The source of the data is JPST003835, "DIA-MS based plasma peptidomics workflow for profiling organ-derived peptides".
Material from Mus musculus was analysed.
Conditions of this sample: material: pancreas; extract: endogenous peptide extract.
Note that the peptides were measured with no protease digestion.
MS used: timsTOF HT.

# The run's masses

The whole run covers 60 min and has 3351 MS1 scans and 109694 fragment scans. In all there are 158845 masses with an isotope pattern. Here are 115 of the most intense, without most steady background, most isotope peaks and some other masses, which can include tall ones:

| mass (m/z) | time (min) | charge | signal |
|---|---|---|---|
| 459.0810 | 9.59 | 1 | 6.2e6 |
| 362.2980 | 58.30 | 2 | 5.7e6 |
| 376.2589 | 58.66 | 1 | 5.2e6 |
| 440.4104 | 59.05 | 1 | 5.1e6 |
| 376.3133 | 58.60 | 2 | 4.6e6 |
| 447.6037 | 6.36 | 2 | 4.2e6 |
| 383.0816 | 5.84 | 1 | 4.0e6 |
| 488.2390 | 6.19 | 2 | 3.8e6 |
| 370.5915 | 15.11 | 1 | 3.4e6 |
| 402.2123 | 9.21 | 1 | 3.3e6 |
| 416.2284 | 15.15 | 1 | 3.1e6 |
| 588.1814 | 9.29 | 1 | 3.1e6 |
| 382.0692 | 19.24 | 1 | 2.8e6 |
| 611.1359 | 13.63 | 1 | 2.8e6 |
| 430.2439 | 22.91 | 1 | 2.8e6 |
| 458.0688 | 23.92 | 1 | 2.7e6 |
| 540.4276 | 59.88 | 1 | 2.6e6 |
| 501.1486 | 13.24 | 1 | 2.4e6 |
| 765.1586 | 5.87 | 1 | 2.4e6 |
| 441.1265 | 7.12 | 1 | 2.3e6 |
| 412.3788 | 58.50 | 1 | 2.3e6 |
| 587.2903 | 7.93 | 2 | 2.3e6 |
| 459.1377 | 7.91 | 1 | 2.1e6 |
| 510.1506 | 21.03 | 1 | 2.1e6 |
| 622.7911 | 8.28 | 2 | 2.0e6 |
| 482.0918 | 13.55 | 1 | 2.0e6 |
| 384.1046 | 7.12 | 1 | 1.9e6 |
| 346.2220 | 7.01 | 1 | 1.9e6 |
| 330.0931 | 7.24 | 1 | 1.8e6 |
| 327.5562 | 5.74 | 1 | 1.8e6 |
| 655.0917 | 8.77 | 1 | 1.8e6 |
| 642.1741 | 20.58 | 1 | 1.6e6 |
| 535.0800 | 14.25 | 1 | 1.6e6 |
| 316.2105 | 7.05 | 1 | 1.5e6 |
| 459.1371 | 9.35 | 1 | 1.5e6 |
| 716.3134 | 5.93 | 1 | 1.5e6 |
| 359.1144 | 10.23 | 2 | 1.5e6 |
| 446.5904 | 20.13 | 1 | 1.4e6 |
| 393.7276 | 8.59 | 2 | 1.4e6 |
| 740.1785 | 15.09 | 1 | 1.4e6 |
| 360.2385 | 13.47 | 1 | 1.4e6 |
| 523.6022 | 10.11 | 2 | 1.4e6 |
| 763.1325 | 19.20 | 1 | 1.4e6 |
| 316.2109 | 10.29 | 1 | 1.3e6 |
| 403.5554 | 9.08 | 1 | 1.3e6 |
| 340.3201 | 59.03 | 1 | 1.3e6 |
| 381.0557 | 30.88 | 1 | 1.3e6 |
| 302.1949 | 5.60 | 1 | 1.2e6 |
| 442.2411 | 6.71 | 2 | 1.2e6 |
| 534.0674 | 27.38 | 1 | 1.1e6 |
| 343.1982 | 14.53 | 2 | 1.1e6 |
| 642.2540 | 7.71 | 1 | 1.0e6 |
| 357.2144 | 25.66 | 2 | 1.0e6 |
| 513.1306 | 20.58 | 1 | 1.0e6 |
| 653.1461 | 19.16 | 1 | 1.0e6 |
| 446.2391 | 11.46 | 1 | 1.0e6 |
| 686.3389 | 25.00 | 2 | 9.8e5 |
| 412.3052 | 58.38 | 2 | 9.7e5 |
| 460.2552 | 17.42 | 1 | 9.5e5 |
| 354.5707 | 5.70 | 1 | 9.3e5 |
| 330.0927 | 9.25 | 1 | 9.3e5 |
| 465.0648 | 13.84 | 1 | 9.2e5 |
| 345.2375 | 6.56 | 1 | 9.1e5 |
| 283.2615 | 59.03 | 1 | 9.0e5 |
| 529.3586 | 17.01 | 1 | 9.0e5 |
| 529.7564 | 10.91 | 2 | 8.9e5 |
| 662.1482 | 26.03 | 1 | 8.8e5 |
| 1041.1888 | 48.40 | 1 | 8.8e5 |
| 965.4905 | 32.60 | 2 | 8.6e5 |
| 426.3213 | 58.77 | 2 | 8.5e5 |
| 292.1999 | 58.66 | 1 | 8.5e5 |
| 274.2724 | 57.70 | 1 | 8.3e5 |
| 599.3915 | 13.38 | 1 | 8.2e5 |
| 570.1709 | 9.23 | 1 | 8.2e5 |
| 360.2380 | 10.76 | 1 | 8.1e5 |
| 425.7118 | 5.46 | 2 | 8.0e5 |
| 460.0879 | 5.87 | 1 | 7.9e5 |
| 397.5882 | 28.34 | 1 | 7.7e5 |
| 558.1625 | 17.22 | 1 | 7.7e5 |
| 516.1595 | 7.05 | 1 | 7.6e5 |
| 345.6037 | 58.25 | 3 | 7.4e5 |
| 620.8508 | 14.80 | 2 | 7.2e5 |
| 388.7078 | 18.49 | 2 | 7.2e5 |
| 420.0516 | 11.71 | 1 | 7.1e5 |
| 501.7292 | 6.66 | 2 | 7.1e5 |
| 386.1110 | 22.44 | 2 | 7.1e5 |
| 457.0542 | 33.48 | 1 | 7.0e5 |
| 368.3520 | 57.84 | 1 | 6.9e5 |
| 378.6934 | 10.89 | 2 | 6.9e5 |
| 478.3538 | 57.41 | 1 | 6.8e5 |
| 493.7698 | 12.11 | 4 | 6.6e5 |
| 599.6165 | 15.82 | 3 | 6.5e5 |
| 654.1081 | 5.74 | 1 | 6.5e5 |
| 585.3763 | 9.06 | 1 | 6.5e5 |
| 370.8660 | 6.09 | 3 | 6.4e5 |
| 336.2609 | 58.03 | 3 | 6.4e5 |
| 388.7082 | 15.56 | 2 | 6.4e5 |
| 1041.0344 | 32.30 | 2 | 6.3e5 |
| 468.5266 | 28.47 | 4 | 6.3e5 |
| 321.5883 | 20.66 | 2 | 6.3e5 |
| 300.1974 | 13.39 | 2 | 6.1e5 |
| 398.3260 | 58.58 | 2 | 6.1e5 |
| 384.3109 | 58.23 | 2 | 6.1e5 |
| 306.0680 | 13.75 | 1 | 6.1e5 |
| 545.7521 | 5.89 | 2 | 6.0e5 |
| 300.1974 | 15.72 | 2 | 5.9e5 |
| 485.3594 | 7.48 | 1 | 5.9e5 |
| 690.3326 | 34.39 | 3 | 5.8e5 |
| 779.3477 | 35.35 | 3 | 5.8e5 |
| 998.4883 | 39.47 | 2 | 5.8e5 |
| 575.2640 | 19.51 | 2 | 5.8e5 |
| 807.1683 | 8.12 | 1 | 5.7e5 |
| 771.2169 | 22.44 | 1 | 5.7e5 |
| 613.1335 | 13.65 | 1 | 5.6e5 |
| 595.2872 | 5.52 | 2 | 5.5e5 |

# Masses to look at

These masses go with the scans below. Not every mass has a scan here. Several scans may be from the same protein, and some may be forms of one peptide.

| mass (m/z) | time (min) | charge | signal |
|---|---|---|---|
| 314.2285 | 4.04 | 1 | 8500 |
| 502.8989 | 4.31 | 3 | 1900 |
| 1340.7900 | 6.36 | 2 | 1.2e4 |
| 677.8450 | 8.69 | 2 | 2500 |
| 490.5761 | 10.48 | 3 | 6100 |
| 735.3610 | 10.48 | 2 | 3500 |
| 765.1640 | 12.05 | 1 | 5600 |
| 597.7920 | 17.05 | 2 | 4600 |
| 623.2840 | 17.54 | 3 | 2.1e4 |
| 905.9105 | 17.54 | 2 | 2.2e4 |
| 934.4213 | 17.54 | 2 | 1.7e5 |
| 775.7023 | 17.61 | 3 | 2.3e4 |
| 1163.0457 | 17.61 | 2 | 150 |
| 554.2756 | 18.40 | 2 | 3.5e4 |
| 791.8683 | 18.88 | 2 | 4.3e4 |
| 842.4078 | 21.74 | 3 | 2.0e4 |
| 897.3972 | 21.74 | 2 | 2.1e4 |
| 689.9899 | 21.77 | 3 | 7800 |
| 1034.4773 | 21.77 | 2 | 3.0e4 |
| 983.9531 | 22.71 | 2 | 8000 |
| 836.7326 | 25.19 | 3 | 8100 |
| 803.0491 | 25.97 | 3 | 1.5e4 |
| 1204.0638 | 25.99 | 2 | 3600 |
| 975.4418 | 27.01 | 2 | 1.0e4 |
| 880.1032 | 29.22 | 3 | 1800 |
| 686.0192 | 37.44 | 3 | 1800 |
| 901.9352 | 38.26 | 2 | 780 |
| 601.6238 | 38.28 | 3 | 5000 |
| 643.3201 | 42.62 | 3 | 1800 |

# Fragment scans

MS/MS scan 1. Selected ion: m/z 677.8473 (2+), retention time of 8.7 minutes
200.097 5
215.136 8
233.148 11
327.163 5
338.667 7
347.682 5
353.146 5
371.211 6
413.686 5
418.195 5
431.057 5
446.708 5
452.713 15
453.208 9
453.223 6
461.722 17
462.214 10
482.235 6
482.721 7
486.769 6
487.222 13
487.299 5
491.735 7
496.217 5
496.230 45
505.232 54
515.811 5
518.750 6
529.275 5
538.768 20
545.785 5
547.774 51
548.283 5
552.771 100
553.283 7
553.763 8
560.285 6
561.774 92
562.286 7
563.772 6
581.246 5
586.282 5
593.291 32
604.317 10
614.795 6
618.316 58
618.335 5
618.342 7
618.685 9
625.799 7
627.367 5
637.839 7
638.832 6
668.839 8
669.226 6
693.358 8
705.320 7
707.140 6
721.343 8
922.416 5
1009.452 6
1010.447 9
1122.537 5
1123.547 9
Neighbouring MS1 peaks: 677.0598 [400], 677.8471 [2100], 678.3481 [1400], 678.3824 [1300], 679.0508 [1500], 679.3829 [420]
Proposed peptides:
1. NQRGHGAGGSSILT [almost certain]
Source protein: Pancreatic alpha-amylase 2a5 (Amy2a5, P00688)
Fragment assignments: b12-H2O(2+) at 552.771, b12(2+) at 561.774, b13(2+) at 618.316, b11(2+) at 505.232, b11-H2O(2+) at 496.230, b5 at 593.291, b10(2+) at 461.722, b10-H2O(2+) at 452.713, y2 at 233.148, b10-NH3(2+) at 453.208, y2-H2O at 215.136, p-H2O(2+) at 668.839, b7 at 721.343, b11 at 1009.452, a3 at 371.211, b12 at 1122.537, b10 at 922.416, y12-NH3(2+) at 548.283, b9(2+) at 418.195

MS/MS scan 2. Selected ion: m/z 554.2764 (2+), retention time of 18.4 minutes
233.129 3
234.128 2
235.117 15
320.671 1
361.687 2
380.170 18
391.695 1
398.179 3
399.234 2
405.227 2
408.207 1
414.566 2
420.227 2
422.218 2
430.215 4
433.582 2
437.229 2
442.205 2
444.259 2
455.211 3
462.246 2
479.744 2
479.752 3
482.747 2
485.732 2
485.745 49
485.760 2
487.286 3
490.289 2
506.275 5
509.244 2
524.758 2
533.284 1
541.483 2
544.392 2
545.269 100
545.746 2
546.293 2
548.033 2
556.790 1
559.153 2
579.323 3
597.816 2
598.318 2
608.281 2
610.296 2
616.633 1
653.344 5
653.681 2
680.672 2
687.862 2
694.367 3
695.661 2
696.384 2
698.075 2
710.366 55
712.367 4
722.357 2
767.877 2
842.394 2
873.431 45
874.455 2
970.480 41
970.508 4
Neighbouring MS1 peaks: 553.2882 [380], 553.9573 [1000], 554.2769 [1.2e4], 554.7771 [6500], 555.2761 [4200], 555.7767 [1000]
Proposed peptides:
1. HPYGFTRVM [almost certain]
Source protein: Pancreatic alpha-amylase 2a5 (Amy2a5, P00688) (or a close relative)
Fragment assignments: p-H2O(2+) at 545.269, y6 at 710.366, y8(2+) at 485.745, y7 at 873.431, y8 at 970.480, b3-H2O at 380.170, b2 at 235.117, y5 at 653.344, y4 at 506.275, b7(2+) at 430.215, b8(2+) at 479.752, b3 at 398.179, b4 at 455.211, internal-PYGFTR at 722.357, y3 at 405.227, internal-GFTR at 462.246, b7-NH3 at 842.394

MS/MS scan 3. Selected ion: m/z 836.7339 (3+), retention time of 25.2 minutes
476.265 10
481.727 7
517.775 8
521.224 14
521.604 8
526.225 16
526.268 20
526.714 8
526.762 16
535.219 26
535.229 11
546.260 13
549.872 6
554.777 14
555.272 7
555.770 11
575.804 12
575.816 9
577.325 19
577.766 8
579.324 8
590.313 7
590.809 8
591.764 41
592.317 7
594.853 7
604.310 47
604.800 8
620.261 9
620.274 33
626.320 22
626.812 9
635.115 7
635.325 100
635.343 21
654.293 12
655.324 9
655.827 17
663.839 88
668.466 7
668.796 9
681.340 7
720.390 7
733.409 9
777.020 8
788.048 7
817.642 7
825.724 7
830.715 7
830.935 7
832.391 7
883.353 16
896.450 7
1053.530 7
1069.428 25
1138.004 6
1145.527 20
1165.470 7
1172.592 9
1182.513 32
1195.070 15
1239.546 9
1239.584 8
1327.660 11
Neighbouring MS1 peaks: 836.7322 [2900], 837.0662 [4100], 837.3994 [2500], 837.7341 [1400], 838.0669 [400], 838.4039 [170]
Proposed peptides:
1. (pyro)-QNGKDQNDWIGPPNNNGVTKEVT [almost certain]
Source protein: Pancreatic alpha-amylase 2a5 (Amy2a5, P00688)
Fragment assignments: y12(2+) at 635.325, y13(2+) at 663.839, b10(2+) at 591.764, b11(2+) at 620.274, b10 at 1182.513, b9(2+) at 535.219, b9 at 1069.428, y12-H2O(2+) at 626.320, b21(2+) at 1145.527, y5 at 577.325, b5 at 526.225, b8 at 883.353, b22(2+) at 1195.070, b6 at 654.293, y4 at 476.265, y11 at 1172.592, b12(2+) at 668.796, b11 at 1239.546, y12-NH3(2+) at 626.812, y7 at 733.409, y13-NH3(2+) at 655.324, b9-NH3(2+) at 526.714, b10-NH3 at 1165.470, p-H2O(3+) at 830.715, y14(2+) at 720.390

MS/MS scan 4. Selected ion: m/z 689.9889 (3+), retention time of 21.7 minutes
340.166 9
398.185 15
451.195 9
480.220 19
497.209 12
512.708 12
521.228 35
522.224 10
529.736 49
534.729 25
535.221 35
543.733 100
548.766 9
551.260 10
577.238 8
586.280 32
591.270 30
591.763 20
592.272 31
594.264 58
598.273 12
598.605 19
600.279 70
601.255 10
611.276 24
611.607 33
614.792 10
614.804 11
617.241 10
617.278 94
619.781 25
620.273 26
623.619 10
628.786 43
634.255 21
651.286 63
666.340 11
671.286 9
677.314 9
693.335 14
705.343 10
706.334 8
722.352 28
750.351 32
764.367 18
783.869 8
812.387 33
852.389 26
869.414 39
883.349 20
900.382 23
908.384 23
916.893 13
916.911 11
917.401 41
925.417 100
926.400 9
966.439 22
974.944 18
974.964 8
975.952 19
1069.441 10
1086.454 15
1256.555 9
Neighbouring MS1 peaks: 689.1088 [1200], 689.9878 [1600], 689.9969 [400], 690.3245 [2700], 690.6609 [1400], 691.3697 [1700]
Proposed peptides:
1. QNGKDQNDWIGPPNNNGVT [highly likely]
Source protein: Pancreatic alpha-amylase 2a5 (Amy2a5, P00688)
Fragment assignments: b17(2+) at 925.417, b9(2+) at 543.733, b10(2+) at 600.279, internal-PPNNNG at 594.264, b11(2+) at 628.786, y9 at 869.414, b9-NH3(2+) at 535.221, y8 at 812.387, b10-H2O(2+) at 591.270, b11-NH3(2+) at 620.273, y9-NH3 at 852.389, b11-H2O(2+) at 619.781, b9-H2O(2+) at 534.729, b8 at 900.382, b18-NH3(2+) at 966.439, b8-NH3 at 883.349, b10-NH3(2+) at 591.763, b18(2+) at 974.944, b9 at 1086.454, b17-NH3(2+) at 916.893, internal-PNNNG at 497.209, b9-NH3 at 1069.441, y6-NH3 at 601.255, b12(2+) at 677.314, b11 at 1256.555

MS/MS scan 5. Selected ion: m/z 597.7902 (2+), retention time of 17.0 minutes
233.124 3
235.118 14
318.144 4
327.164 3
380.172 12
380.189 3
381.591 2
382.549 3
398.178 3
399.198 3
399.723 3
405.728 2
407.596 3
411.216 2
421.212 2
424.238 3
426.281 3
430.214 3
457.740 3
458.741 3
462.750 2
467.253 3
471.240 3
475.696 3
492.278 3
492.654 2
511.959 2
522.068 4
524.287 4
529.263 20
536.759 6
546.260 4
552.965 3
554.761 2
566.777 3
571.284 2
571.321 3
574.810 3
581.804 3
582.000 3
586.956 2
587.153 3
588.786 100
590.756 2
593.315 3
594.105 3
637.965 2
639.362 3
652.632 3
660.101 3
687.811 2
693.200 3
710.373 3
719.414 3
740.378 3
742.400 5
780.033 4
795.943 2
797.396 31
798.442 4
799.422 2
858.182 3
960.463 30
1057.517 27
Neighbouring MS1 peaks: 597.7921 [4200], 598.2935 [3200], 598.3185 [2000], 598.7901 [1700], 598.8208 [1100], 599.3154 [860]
Relative to scan 2, this peptide measures about 87.03 Da heavier. Recurring here: scan 2's b2, b3 and b7(2+). Shifted by that mass: that scan's y4 to 593.315 (y5 here), y5 to 740.378 (y6 here), y6 to 797.396 (y7 here), y7 to 960.463 (y8 here), y8 to 1057.517 (y9 here).
Proposed peptides:
1. HPYGFTRVMS [highly likely]
Source protein: Pancreatic alpha-amylase 2a5 (Amy2a5, P00688) (or a close relative)
Fragment assignments: p-H2O(2+) at 588.786, y7 at 797.396, y8 at 960.463, y9 at 1057.517, y9(2+) at 529.263, b2 at 235.118, b3-H2O at 380.172, b9-NH3(2+) at 536.759, y3-H2O at 318.144, y6 at 740.378, b8-NH3(2+) at 471.240, y7(2+) at 399.198, b3 at 398.178, y5 at 593.315, b7(2+) at 430.214, b7-H2O(2+) at 421.212

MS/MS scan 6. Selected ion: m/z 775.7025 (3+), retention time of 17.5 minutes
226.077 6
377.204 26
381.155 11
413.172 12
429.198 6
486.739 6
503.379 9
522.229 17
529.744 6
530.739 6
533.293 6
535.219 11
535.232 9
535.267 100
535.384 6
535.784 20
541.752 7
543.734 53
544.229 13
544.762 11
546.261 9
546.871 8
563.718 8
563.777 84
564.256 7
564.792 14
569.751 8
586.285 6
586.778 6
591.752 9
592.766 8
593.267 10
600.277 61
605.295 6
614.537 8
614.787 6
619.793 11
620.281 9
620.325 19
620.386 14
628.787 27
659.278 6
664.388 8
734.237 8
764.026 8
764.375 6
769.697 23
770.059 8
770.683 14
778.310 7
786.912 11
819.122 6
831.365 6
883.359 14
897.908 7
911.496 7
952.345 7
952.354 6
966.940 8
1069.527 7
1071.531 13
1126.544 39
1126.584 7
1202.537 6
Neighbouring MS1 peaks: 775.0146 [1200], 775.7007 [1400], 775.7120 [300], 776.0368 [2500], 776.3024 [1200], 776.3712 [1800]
Relative to scan 4, the neutral mass is about 257.14 Da heavier. Recurring here: that scan's b9(2+), b10(2+) and b11(2+). Shifted by that mass: scan 4's y8 to 1069.527 (y10 here), y9 to 1126.544 (y11 here).
Proposed peptides:
1. QNGKDQNDWIGPPNNNGVTKE [highly likely]
Source protein: Pancreatic alpha-amylase 2a5 (Amy2a5, P00688)
Fragment assignments: y10(2+) at 535.267, y11(2+) at 563.777, b10(2+) at 600.277, b9(2+) at 543.734, y11 at 1126.544, b11(2+) at 628.787, y3 at 377.204, p-H2O(3+) at 769.697, y12(2+) at 620.325, b8-NH3 at 883.359, b9-NH3(2+) at 535.219, b11-NH3(2+) at 620.281, y10 at 1069.527, y9(2+) at 486.739, b15-NH3(2+) at 831.365, y5 at 533.293

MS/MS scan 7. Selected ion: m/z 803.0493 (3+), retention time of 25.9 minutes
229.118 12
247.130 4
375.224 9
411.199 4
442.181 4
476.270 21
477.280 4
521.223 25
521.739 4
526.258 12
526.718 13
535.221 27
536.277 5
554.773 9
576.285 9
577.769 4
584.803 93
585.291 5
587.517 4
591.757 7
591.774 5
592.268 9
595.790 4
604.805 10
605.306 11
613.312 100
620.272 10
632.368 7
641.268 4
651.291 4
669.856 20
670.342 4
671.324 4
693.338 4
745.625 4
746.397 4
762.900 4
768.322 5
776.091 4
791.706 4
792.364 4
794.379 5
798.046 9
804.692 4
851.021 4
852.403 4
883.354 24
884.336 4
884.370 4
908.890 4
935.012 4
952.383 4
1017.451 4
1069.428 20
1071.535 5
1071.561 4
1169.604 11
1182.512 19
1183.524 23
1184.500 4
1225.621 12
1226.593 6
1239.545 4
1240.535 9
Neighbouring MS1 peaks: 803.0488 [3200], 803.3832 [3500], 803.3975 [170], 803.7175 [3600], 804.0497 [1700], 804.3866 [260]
Against scan 3, the neutral mass is about 101.05 Da lighter. The peaks in common include scan 3's b8, b9, b9(2+), b10, b10(2+), b11 and b11(2+). Moved by the same mass, divided by the ion's charge: scan 3's y5 to 476.270 (y4 here), y7 to 632.368 (y6 here), y11 to 1071.535 (y10 here), y12(2+) to 584.803 (y11(2+) here), y13(2+) to 613.312 (y12(2+) here).
Proposed peptides:
1. (pyro)-QNGKDQNDWIGPPNNNGVTKEV [almost certain]
Source protein: Pancreatic alpha-amylase 2a5 (Amy2a5, P00688)
Fragment assignments: y12(2+) at 613.312, y11(2+) at 584.803, b9(2+) at 535.221, b8 at 883.354, b10 iso1 at 1183.524, y4 at 476.270, b9 at 1069.428, y13(2+) at 669.856, b10 at 1182.512, y12 at 1225.621, y2-H2O at 229.118, y12-NH3(2+) iso1 at 605.306, y12-NH3(2+) at 604.805, b11(2+) at 620.272, y11-NH3(2+) at 576.285, y3 at 375.224, y6 at 632.368, b10(2+) at 591.757, b7 at 768.322, y10(2+) at 536.277, y10 at 1071.535, b11 at 1239.545, b8(2+) at 442.181, b4 at 411.199, y2 at 247.130, y7 at 746.397, y14(2+) at 762.900

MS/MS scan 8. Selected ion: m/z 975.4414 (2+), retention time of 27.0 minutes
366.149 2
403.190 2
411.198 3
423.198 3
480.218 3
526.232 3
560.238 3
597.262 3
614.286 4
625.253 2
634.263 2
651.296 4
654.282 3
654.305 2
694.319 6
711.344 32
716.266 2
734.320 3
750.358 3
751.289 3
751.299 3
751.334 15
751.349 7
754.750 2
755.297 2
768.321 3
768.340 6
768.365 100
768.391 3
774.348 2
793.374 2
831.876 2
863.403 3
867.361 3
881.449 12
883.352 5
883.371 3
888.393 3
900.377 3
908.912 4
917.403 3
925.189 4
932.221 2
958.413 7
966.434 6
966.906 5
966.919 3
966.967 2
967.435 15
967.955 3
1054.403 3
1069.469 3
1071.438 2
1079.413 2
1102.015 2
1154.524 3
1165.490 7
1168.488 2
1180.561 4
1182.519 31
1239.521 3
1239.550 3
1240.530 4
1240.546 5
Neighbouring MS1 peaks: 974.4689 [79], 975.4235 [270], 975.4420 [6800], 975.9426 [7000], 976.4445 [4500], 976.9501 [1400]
Relative to scan 7, the neutral mass is about 457.26 Da lighter. Recurring here: that scan's b4, b7, b8, b10 and b11. Moved by the same mass: scan 7's y10 to 614.286 (y6 here), y12 to 768.365 (y8 here).
Proposed peptides:
1. (pyro)-QNGKDQNDWIGPPNNNGV [almost certain]
Source protein: Pancreatic alpha-amylase 2a5 (Amy2a5, P00688)
Fragment assignments: y8 at 768.365, y7 at 711.344, b10 at 1182.519, y8-NH3 at 751.334, y9 at 881.449, b10-NH3 at 1165.490, p-H2O(2+) at 966.434, y7-NH3 at 694.319, b8 at 883.352, y6 at 614.286, b5 at 526.232, p-NH3(2+) at 966.919, b11 at 1239.550, b7 at 768.321, b16(2+) at 888.393, b6 at 654.282, a10 at 1154.524, b4 at 411.198, internal-PPNN at 423.198, b7-NH3 at 751.299, y6-NH3 at 597.262, y4 at 403.190, b14(2+) at 774.348

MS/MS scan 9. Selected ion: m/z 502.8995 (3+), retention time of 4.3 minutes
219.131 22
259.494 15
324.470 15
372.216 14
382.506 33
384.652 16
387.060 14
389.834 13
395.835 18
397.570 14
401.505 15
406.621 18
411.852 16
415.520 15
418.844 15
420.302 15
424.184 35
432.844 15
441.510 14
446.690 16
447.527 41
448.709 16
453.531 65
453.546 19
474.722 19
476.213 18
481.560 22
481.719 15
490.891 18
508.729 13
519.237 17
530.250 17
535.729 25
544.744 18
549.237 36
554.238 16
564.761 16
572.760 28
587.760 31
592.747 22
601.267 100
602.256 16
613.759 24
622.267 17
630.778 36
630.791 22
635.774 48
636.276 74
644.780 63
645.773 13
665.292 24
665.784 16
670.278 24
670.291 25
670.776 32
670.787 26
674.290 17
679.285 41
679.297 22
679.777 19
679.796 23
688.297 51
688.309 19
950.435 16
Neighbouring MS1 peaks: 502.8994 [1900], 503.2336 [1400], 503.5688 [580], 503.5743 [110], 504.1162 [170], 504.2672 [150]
Proposed peptides:
1. NHDNQRGHGAGGSSI [highly likely]
Source protein: Pancreatic alpha-amylase 2a5 (Amy2a5, P00688)
Fragment assignments: b12(2+) at 601.267, b13-NH3(2+) at 636.276, b13(2+) at 644.780, b14(2+) at 688.297, b13-H2O(2+) at 635.774, b14-H2O(2+) at 679.285, b11(2+) at 572.760, b10-NH3(2+) at 535.729, y2 at 219.131, b12-NH3(2+) at 592.747, y14-NH3(2+) at 688.309, b14-NH3(2+) at 679.777, y7-H2O at 530.250, b9(2+) at 508.729

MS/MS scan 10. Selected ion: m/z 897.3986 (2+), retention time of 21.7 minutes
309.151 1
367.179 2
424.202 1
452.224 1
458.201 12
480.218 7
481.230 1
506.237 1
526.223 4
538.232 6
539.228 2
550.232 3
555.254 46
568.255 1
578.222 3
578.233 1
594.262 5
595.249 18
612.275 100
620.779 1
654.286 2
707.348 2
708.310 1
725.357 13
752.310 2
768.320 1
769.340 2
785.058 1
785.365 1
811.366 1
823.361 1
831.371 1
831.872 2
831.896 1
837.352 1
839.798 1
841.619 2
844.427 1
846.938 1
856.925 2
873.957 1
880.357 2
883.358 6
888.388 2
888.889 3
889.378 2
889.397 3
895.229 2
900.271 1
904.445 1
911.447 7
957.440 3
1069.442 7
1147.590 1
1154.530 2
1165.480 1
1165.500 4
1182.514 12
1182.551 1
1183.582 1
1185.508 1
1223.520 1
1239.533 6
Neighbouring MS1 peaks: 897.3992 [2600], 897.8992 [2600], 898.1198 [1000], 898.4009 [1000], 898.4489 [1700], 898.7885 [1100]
Compared with scan 8, this peptide measures about 156.09 Da lighter. The peaks in common include scan 8's b5, b6, b7, b8, b10 and b11. Moved by the same mass: that scan's y6 to 458.201 (y4 here), y7 to 555.254 (y5 here), y8 to 612.275 (y6 here), y9 to 725.357 (y7 here).
Proposed peptides:
1. (pyro)-QNGKDQNDWIGPPNNN [almost certain]
Source protein: Pancreatic alpha-amylase 2a5 (Amy2a5, P00688)
Fragment assignments: y6 at 612.275, y5 at 555.254, y6-NH3 at 595.249, y7 at 725.357, y4 at 458.201, b10 at 1182.514, y8 at 911.447, b9 at 1069.442, y5-NH3 at 538.232, b11 at 1239.533, b8 at 883.358, b5 at 526.223, b10-NH3 at 1165.500, p-NH3(2+) iso1 at 889.397, p-NH3(2+) at 888.889, b6 at 654.286, a10 at 1154.530, b15(2+) iso1 at 831.872, p-H2O(2+) at 888.388, b15(2+) at 831.371, b7 at 768.320, b13-H2O(2+) at 708.310

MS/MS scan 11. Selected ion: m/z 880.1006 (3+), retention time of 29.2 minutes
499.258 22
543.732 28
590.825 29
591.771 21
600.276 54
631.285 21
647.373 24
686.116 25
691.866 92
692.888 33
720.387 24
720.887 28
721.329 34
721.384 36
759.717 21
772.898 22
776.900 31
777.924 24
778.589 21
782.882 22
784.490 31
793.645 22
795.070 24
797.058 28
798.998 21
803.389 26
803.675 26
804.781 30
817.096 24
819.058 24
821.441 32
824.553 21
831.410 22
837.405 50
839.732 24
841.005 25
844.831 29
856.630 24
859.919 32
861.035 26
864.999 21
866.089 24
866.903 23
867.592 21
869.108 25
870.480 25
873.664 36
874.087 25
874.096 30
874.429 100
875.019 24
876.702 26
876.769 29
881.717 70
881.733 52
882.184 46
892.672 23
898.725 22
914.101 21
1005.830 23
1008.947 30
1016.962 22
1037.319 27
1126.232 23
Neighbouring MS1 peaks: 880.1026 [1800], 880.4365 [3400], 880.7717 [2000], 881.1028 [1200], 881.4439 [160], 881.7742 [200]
Proposed peptides: not identified

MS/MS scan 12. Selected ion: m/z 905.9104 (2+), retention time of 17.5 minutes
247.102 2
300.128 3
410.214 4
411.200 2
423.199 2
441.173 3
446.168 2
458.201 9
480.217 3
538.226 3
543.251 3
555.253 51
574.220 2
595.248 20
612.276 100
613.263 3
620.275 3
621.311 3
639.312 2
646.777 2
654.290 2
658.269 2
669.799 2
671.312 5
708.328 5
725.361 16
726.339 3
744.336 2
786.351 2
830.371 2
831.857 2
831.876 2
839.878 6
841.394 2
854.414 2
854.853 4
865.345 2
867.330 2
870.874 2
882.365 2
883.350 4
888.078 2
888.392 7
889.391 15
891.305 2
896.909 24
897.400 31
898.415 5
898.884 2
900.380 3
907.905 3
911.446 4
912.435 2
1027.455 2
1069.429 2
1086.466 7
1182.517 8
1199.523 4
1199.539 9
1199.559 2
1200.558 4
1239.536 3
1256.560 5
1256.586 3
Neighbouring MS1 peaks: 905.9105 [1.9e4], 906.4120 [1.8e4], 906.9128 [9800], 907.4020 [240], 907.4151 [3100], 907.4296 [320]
Compared with scan 10, this peptide measures about 17.02 Da heavier. The peaks in common include that scan's y4, y5, y6, y7 and y8. Moved by the same mass: scan 10's b5 to 543.251, b6 to 671.312, b8 to 900.380, b9 to 1086.466, b10 to 1199.539.
Proposed peptides:
1. QNGKDQNDWIGPPNNN [almost certain]
Source protein: Pancreatic alpha-amylase 2a5 (Amy2a5, P00688)
Fragment assignments: y6 at 612.276, y5 at 555.253, p-NH3(2+) at 897.400, p-H2O(2+) at 896.909, y6-NH3 at 595.248, y7 at 725.361, b10 at 1199.539, y4 at 458.201, b10-NH3 at 1182.517, b9 at 1086.466, b15(2+) at 839.878, b6 at 671.312, b11 at 1256.560, y7-NH3 at 708.328, b8-NH3 at 883.350, y8 at 911.446, b4-H2O at 410.214, y4-NH3 at 441.173, b8 at 900.380, b11-NH3 at 1239.536, y5-NH3 at 538.226, b5 at 543.251, b3 at 300.128, b11-NH3(2+) at 620.275, b9-NH3 at 1069.429, b8-H2O at 882.365, y2 at 247.102, internal-PPNN at 423.199, b4-NH3 at 411.200, b6-NH3 at 654.290

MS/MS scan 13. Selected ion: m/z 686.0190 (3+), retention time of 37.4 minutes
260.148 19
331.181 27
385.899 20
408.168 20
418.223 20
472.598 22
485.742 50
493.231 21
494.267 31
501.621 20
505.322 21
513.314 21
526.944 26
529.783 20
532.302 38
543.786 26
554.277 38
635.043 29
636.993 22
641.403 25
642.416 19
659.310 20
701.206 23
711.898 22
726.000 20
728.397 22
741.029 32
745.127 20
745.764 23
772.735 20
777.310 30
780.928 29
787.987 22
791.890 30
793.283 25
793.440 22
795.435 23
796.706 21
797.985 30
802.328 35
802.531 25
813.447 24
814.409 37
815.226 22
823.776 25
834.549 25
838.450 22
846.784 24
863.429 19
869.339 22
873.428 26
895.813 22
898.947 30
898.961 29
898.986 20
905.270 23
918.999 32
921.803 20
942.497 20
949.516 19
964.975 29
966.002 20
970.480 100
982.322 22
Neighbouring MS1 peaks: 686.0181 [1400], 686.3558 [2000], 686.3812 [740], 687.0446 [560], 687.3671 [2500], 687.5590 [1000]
Against scan 2, the neutral mass is about 948.50 Da heavier. The peaks in common include that scan's y7, y8 and y8(2+).
Proposed peptides:
1. KMAVGFMLAHPYGFTRVM [highly likely]
Source protein: Pancreatic alpha-amylase 2a5 (Amy2a5, P00688) (or a close relative)
Fragment assignments: y8 at 970.480, y8(2+) at 485.742, y9(2+) at 554.277, y16(2+) at 898.947, b3 at 331.181, b10(2+) at 543.786, y7 at 873.428, b9 at 949.516, b2 at 260.148, y15(2+) at 863.429

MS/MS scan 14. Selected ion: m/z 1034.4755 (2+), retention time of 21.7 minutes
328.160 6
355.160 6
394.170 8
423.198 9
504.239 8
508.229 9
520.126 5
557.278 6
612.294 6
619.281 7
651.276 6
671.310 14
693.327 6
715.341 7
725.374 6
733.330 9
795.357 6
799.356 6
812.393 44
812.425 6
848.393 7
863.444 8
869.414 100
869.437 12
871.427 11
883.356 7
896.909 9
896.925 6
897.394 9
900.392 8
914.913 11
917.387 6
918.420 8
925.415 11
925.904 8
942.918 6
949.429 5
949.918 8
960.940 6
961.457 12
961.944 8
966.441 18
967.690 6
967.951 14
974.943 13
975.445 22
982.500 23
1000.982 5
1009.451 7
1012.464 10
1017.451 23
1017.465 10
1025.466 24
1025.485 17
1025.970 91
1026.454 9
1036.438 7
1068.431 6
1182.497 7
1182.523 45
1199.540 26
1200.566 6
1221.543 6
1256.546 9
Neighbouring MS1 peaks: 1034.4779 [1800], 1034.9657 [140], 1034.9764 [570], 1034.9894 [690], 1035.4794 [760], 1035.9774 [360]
Same neutral mass as scan 4, at another charge and at about the same time. The peaks in common include that scan's b8, b11, b17(2+), b18(2+), y8 and y9.
Proposed peptides:
1. QNGKDQNDWIGPPNNNGVT [almost certain]
Source protein: Pancreatic alpha-amylase 2a5 (Amy2a5, P00688)
Fragment assignments: y9 at 869.414, p-NH3(2+) at 1025.970, b10-NH3 at 1182.523, y8 at 812.393, b10 at 1199.540, p-H2O(2+) at 1025.466, y10 at 982.500, b18(2+) iso1 at 975.445, b18-NH3(2+) at 966.441, b6 at 671.310, b18(2+) at 974.943, y18-H2O(2+) at 961.457, b17(2+) at 925.415, b11 at 1256.546, internal-PPNN at 423.198, b16(2+) at 896.909, y18-NH3(2+) at 961.944, b8 at 900.392, y5 at 504.239, b8-NH3 at 883.356, y7 at 715.341, b9-H2O at 1068.431, y8-NH3 at 795.357

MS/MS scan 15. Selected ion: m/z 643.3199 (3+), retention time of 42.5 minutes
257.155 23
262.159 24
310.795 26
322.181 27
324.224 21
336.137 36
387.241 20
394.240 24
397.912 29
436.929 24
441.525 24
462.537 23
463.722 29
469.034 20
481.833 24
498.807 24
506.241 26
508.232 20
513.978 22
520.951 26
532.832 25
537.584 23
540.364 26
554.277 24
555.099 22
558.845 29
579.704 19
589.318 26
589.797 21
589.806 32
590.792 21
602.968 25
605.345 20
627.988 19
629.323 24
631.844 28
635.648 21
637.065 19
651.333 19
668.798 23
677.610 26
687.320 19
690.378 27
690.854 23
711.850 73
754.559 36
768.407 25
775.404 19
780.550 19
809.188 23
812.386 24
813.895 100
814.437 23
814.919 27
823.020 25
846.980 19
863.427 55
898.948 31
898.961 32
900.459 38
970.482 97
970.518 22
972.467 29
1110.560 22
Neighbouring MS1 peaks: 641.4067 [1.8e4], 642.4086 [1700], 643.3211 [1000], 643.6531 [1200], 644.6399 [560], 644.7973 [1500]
Against scan 13, this peptide measures about 128.10 Da lighter. Shared peaks include that scan's y8, y9(2+), y15(2+) and y16(2+).
Proposed peptides:
1. MAVGFMLAHPYGFTRVM [almost certain]
Source protein: Pancreatic alpha-amylase 2a5 (Amy2a5, P00688) (or a close relative)
Fragment assignments: y14(2+) at 813.895, y8 at 970.482, b13(2+) at 711.850, y15(2+) at 863.427, internal-GFM at 336.137, y16(2+) at 898.948, b5 at 506.241, y9(2+) at 554.277, y10(2+) at 589.797

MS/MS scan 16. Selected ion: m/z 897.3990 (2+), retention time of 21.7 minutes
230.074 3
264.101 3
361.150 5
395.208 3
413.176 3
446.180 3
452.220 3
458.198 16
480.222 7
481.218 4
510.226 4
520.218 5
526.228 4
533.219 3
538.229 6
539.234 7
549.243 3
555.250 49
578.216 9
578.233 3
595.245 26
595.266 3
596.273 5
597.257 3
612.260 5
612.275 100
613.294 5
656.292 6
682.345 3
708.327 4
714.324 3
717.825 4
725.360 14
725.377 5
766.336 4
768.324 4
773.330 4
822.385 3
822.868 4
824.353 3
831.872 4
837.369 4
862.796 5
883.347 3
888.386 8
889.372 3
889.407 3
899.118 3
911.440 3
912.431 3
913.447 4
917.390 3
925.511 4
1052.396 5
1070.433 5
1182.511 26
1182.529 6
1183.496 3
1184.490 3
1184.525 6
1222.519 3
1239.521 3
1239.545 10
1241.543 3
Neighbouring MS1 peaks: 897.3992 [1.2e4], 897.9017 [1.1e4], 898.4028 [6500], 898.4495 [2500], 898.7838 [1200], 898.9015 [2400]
Same precursor as scan 10 and at about the same time. Shared peaks include that scan's b8, b10, b11, y4, y5, y6, y7 and y8.
Proposed peptides:
1. (pyro)-QNGKDQNDWIGPPNNN [almost certain]
Source protein: Pancreatic alpha-amylase 2a5 (Amy2a5, P00688)
Fragment assignments: y6 at 612.275, y5 at 555.250, y6-NH3 at 595.245, b10 at 1182.511, y4 at 458.198, y7 at 725.360, b11 at 1239.545, p-H2O(2+) at 888.386, y5-NH3 at 538.229, y3 at 361.150, b9-NH3 at 1052.396, b15-NH3(2+) at 822.868, y7-NH3 at 708.327, b5 at 526.228, b7 at 768.324, b11-NH3 at 1222.519, y8 at 911.440, y2-NH3 at 230.074, b8 at 883.347

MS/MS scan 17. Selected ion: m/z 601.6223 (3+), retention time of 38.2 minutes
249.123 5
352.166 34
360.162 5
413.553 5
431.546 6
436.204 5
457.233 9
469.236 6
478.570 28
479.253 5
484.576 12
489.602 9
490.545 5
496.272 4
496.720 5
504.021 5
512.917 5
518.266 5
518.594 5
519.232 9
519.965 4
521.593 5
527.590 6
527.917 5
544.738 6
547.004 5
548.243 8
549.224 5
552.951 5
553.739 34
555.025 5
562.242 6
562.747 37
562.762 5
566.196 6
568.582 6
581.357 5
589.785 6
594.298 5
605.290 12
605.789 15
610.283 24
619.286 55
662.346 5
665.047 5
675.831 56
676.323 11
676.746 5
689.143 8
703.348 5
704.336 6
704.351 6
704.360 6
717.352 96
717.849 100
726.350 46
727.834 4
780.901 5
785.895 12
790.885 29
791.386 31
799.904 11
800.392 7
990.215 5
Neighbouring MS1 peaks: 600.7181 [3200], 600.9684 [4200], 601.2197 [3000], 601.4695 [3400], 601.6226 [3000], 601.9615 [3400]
Proposed peptides:
1. DNQRGHGAGGSSILTFW [highly likely]
Source protein: Pancreatic alpha-amylase 2a5 (Amy2a5, P00688)
Fragment assignments: b15-NH3(2+) at 717.849, b15-H2O(2+) at 717.352, b14(2+) at 675.831, b13(2+) at 619.286, b15(2+) at 726.350, b12(2+) at 562.747, b12-H2O(2+) at 553.739, y2 at 352.166, b16-NH3(2+) at 791.386, b16-H2O(2+) at 790.885, b13-H2O(2+) at 610.283, b11(2+) at 519.232, internal-TF at 249.123

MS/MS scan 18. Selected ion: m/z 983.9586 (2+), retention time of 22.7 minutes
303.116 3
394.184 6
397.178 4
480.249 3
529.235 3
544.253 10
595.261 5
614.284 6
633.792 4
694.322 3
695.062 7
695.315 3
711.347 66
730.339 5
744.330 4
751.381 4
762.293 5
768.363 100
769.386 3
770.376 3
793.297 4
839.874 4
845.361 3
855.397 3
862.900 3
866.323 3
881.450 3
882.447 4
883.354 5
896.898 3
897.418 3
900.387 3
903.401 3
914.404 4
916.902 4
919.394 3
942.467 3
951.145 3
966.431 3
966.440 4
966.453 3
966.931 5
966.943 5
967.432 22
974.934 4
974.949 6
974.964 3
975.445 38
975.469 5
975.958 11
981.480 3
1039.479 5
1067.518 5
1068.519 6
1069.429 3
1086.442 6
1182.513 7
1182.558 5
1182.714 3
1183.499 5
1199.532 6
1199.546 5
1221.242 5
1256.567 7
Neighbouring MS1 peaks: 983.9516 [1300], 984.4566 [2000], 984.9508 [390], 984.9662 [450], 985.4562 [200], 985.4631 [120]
Against scan 8, the neutral mass is about 17.03 Da heavier. Recurring here: scan 8's y6, y7, y8 and y9. Shifted by that mass, divided by the ion's charge: that scan's b8 to 900.387, b10 to 1199.546, b11 to 1256.567, b16(2+) to 896.898.
Proposed peptides:
1. QNGKDQNDWIGPPNNNGV [almost certain]
Source protein: Pancreatic alpha-amylase 2a5 (Amy2a5, P00688)
Fragment assignments: y8 at 768.363, y7 at 711.347, p-NH3(2+) at 975.445, b10-NH3 at 1182.513, b11 at 1256.567, y10 iso1 at 1068.519, p-H2O(2+) at 974.949, b9 at 1086.442, y6 at 614.284, y11 at 1182.558, y10 at 1067.518, b10 at 1199.546, b8-NH3 at 883.354, b17-NH3(2+) at 916.902, b15(2+) at 839.874, y7-NH3 at 694.322, b16(2+) at 896.898, y16(2+) at 862.900, b9-NH3 at 1069.429, b8 at 900.387, y9 at 881.450

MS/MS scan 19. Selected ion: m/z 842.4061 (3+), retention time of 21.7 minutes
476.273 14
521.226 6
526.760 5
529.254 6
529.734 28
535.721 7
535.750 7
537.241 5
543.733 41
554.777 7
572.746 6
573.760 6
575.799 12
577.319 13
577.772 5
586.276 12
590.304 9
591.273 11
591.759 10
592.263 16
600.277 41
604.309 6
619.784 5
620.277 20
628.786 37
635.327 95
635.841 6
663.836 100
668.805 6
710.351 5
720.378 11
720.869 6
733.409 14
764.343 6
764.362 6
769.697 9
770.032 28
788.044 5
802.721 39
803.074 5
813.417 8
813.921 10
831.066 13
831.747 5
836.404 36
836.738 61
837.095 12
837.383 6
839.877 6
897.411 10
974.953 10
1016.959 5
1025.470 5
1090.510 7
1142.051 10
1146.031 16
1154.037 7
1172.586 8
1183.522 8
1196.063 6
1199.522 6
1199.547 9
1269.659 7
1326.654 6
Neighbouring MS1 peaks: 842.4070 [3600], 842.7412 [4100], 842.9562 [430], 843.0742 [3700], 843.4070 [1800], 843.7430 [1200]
Against scan 3, this peptide measures about 17.02 Da heavier. The peaks in common include that scan's y4, y5, y7, y11, y12(2+), y13(2+) and y14(2+). Shifted by that mass, divided by the ion's charge: scan 3's b9(2+) to 543.733, b10 to 1199.547, b10(2+) to 600.277, b11(2+) to 628.786, b21(2+) to 1154.037.
Proposed peptides:
1. QNGKDQNDWIGPPNNNGVTKEVT [almost certain]
Source protein: Pancreatic alpha-amylase 2a5 (Amy2a5, P00688)
Fragment assignments: y13(2+) at 663.836, y12(2+) at 635.327, p-NH3(3+) at 836.738, b9(2+) at 543.733, b10(2+) at 600.277, b11(2+) at 628.786, p-H2O(3+) at 836.404, b11-NH3(2+) at 620.277, y7 at 733.409, y4 at 476.273, y5 at 577.319, y14(2+) at 720.378, b10-H2O(2+) at 591.273, b10-NH3(2+) at 591.759, b18(2+) at 974.953, y15(2+) iso1 at 813.921, y21(2+) at 1142.051, b10 at 1199.547, y11 at 1172.586, y15(2+) at 813.417, b21(2+) at 1154.037, y12 at 1269.659, y13 at 1326.654, b12-NH3(2+) at 668.805, b15(2+) at 839.877, b11-H2O(2+) at 619.784, b19-NH3(2+) at 1016.959, b19(2+) at 1025.470, internal-PPNNN at 537.241

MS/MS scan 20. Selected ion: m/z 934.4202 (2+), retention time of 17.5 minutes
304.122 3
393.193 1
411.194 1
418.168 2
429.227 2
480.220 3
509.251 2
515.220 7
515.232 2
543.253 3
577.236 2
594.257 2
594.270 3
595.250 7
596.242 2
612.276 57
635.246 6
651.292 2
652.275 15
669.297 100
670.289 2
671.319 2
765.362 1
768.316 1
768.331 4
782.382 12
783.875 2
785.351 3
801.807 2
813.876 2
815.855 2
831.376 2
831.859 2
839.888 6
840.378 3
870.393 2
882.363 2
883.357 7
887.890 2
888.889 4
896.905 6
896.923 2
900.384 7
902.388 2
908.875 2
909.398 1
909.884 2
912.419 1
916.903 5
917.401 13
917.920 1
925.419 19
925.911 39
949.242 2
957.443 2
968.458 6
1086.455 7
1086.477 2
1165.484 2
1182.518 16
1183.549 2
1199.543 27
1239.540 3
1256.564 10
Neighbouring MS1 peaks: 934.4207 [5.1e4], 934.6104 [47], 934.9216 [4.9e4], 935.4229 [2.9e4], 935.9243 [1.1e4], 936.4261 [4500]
Compared with scan 12, the neutral mass is about 57.02 Da heavier. The peaks in common include scan 12's b5, b6, b8, b9, b10, b11 and b15(2+). Shifted by that mass: that scan's y2 to 304.122 (y3 here), y4 to 515.220 (y5 here), y5 to 612.276 (y6 here), y6 to 669.297 (y7 here), y7 to 782.382 (y8 here).
Proposed peptides:
1. QNGKDQNDWIGPPNNNG [almost certain]
Source protein: Pancreatic alpha-amylase 2a5 (Amy2a5, P00688)
Fragment assignments: y7 at 669.297, y6 at 612.276, p-NH3(2+) at 925.911, b10 at 1199.543, p-H2O(2+) at 925.419, b10-NH3 at 1182.518, y7-NH3 at 652.275, y8 at 782.382, b11 at 1256.564, b9 at 1086.455, b8-NH3 at 883.357, y5 at 515.220, y6-NH3 at 595.250, b8 at 900.384, b15(2+) at 839.888, y9 at 968.458, b16(2+) at 896.905, b7-NH3 at 768.331, b7 at 785.351, b11-NH3 at 1239.540, y3 at 304.122, b5 at 543.253, b15-NH3(2+) at 831.376, b16-H2O(2+) at 887.890, b8-H2O at 882.363, y16(2+) at 870.393, y4 at 418.168, b6 at 671.319, y8-NH3 at 765.362, b4-NH3 at 411.194

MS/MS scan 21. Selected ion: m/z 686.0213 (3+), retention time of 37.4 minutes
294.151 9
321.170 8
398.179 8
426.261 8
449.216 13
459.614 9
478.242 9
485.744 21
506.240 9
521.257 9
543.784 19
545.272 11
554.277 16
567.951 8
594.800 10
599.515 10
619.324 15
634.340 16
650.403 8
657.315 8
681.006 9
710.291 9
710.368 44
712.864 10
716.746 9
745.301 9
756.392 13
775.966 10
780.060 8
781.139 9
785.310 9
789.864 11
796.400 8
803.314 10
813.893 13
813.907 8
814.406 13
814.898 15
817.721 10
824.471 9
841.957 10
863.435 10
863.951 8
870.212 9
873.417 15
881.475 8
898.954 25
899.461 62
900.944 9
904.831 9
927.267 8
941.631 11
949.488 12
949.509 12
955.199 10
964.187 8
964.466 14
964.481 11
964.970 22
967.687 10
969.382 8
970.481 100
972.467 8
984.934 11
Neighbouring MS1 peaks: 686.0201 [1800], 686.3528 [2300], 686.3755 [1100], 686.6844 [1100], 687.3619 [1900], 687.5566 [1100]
Same precursor as scan 13 and at about the same time. Recurring here: that scan's b9, b10(2+), y7, y8, y8(2+), y9(2+), y15(2+) and y16(2+).
Proposed peptides:
1. KMAVGFMLAHPYGFTRVM [almost certain]
Source protein: Pancreatic alpha-amylase 2a5 (Amy2a5, P00688) (or a close relative)
Fragment assignments: y8 at 970.481, y6 at 710.368, y16(2+) at 898.954, y17(2+) iso1 at 964.970, y8(2+) at 485.744, b10(2+) at 543.784, y9(2+) at 554.277, b6 at 634.340, y7 at 873.417, y17(2+) at 964.466, y14(2+) at 813.893, b9 at 949.509, y9-H2O(2+) at 545.272, y15(2+) at 863.435

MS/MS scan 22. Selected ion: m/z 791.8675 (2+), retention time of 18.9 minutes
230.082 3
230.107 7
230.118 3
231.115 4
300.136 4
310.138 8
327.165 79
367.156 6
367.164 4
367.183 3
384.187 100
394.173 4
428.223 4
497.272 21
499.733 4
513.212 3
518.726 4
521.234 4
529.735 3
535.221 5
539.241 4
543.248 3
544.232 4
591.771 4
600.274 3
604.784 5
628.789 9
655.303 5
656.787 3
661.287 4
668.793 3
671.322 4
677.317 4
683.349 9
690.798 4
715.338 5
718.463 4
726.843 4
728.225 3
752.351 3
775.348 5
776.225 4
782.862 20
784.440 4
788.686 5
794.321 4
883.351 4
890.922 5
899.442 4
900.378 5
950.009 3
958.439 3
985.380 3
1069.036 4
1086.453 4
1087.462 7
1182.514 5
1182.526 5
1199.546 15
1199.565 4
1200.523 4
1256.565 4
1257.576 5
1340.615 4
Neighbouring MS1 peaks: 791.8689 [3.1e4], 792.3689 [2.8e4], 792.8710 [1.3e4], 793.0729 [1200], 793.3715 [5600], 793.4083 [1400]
Against scan 12, this peptide measures about 228.09 Da lighter. Recurring here: that scan's b3, b5, b6, b8, b9, b10 and b11. Shifted by that mass: that scan's y4 to 230.118 (y2 here), y5 to 327.165 (y3 here), y6 to 384.187 (y4 here), y7 to 497.272 (y5 here), y8 to 683.349 (y6 here).
Proposed peptides:
1. QNGKDQNDWIGPPN [almost certain]
Source protein: Pancreatic alpha-amylase 2a5 (Amy2a5, P00688)
Fragment assignments: y4 at 384.187, y3 at 327.165, y5 at 497.272, p-H2O(2+) at 782.862, b10 at 1199.546, y6 at 683.349, b11(2+) at 628.789, y3-NH3 at 310.138, b10-NH3 at 1182.514, b9-NH3(2+) at 535.221, b11 iso1 at 1257.576, b8 at 900.378, b4 at 428.223, b12(2+) at 677.317, y12 at 1340.615, b9 at 1086.453, b6 at 671.322, b8-NH3 at 883.351, y4-NH3 at 367.164, b10-NH3(2+) at 591.771, b11 at 1256.565, b3 at 300.136, y2 at 230.118, b12-NH3(2+) at 668.793, b5 at 543.248, b10(2+) at 600.274

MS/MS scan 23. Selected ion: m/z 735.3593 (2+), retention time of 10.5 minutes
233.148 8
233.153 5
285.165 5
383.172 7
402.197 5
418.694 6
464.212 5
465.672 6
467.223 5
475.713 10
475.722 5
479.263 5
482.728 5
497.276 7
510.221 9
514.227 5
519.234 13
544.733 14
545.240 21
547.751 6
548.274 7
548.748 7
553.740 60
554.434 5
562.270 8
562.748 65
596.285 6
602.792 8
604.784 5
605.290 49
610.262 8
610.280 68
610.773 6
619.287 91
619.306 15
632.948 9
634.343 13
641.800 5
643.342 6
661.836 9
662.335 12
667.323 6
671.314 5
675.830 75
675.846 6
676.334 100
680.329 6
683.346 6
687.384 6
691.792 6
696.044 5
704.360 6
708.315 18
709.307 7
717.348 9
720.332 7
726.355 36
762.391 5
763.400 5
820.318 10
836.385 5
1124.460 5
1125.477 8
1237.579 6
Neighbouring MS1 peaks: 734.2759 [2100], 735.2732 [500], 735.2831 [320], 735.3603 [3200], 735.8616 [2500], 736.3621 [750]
Compared with scan 1, the neutral mass is about 115.02 Da heavier. Recurring here: that scan's y2. Shifted by that mass, divided by the ion's charge: scan 1's b5 to 708.315 (b6 here), b7 to 836.385 (b8 here), b9(2+) to 475.713 (b10(2+) here), b10(2+) to 519.234 (b11(2+) here), b11 to 1124.460 (b12 here).
Proposed peptides:
1. DNQRGHGAGGSSILT [almost certain]
Source protein: Pancreatic alpha-amylase 2a5 (Amy2a5, P00688)
Fragment assignments: b14(2+) iso1 at 676.334, b13(2+) at 619.287, b14(2+) at 675.830, b13-H2O(2+) at 610.280, b12(2+) at 562.748, b12-H2O(2+) at 553.740, p-H2O(2+) at 726.355, b6 at 708.315, b11(2+) at 519.234, y7 at 634.343, b10(2+) at 475.713, b11-H2O(2+) at 510.221, y2 at 233.148, b7(2+) at 383.172, y12-NH3(2+) at 548.274, b13 at 1237.579, b13-NH3(2+) at 610.773, b8(2+) at 418.694, b14-NH3(2+) at 667.323, b12 at 1124.460, b4 at 514.227, y9 at 762.391, b8 at 836.385, internal-QR at 285.165

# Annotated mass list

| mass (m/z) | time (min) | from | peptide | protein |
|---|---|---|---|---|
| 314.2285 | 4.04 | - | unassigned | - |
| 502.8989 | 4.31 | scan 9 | NHDNQRGHGAGGSSI | Amy2a5 |
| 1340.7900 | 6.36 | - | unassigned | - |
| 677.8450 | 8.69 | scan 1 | NQRGHGAGGSSILT | Amy2a5 |
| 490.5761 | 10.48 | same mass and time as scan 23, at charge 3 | DNQRGHGAGGSSILT | Amy2a5 |
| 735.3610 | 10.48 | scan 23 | DNQRGHGAGGSSILT | Amy2a5 |
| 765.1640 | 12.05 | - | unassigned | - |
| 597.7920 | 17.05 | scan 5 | HPYGFTRVMS | Amy2a5 (or a close relative) |
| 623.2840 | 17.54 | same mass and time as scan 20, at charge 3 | QNGKDQNDWIGPPNNNG | Amy2a5 |
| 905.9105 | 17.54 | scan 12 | QNGKDQNDWIGPPNNN | Amy2a5 |
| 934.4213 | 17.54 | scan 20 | QNGKDQNDWIGPPNNNG | Amy2a5 |
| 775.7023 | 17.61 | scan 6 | QNGKDQNDWIGPPNNNGVTKE | Amy2a5 |
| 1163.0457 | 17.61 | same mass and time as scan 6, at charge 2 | QNGKDQNDWIGPPNNNGVTKE | Amy2a5 |
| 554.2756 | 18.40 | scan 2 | HPYGFTRVM | Amy2a5 (or a close relative) |
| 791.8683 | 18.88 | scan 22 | QNGKDQNDWIGPPN | Amy2a5 |
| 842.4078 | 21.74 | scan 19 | QNGKDQNDWIGPPNNNGVTKEVT | Amy2a5 |
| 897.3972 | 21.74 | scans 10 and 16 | (pyro)-QNGKDQNDWIGPPNNN | Amy2a5 |
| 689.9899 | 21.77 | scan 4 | QNGKDQNDWIGPPNNNGVT | Amy2a5 |
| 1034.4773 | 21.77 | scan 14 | QNGKDQNDWIGPPNNNGVT | Amy2a5 |
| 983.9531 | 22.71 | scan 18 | QNGKDQNDWIGPPNNNGV | Amy2a5 |
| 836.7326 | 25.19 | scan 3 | (pyro)-QNGKDQNDWIGPPNNNGVTKEVT | Amy2a5 |
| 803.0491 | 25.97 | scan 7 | (pyro)-QNGKDQNDWIGPPNNNGVTKEV | Amy2a5 |
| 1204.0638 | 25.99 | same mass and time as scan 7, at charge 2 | (pyro)-QNGKDQNDWIGPPNNNGVTKEV | Amy2a5 |
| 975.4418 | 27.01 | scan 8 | (pyro)-QNGKDQNDWIGPPNNNGV | Amy2a5 |
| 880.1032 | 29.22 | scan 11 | unassigned | - |
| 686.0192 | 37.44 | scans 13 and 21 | KMAVGFMLAHPYGFTRVM | Amy2a5 (or a close relative) |
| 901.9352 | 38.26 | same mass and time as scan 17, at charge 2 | DNQRGHGAGGSSILTFW | Amy2a5 |
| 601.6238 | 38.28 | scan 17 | DNQRGHGAGGSSILTFW | Amy2a5 |
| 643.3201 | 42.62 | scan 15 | MAVGFMLAHPYGFTRVM | Amy2a5 (or a close relative) |

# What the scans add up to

- Scans 1, 2, 3, 4, 5, 6, 7, 8, 9, 10, 12, 13, 14, 15, 16, 17, 18, 19, 20, 21, 22 and 23: 16 peptides of Pancreatic alpha-amylase 2a5 (Amy2a5, P00688). These scans cover residues 310-328, 334-352 and 361-383 of its 508 residues. 4 of the peptides could also come from a close relative.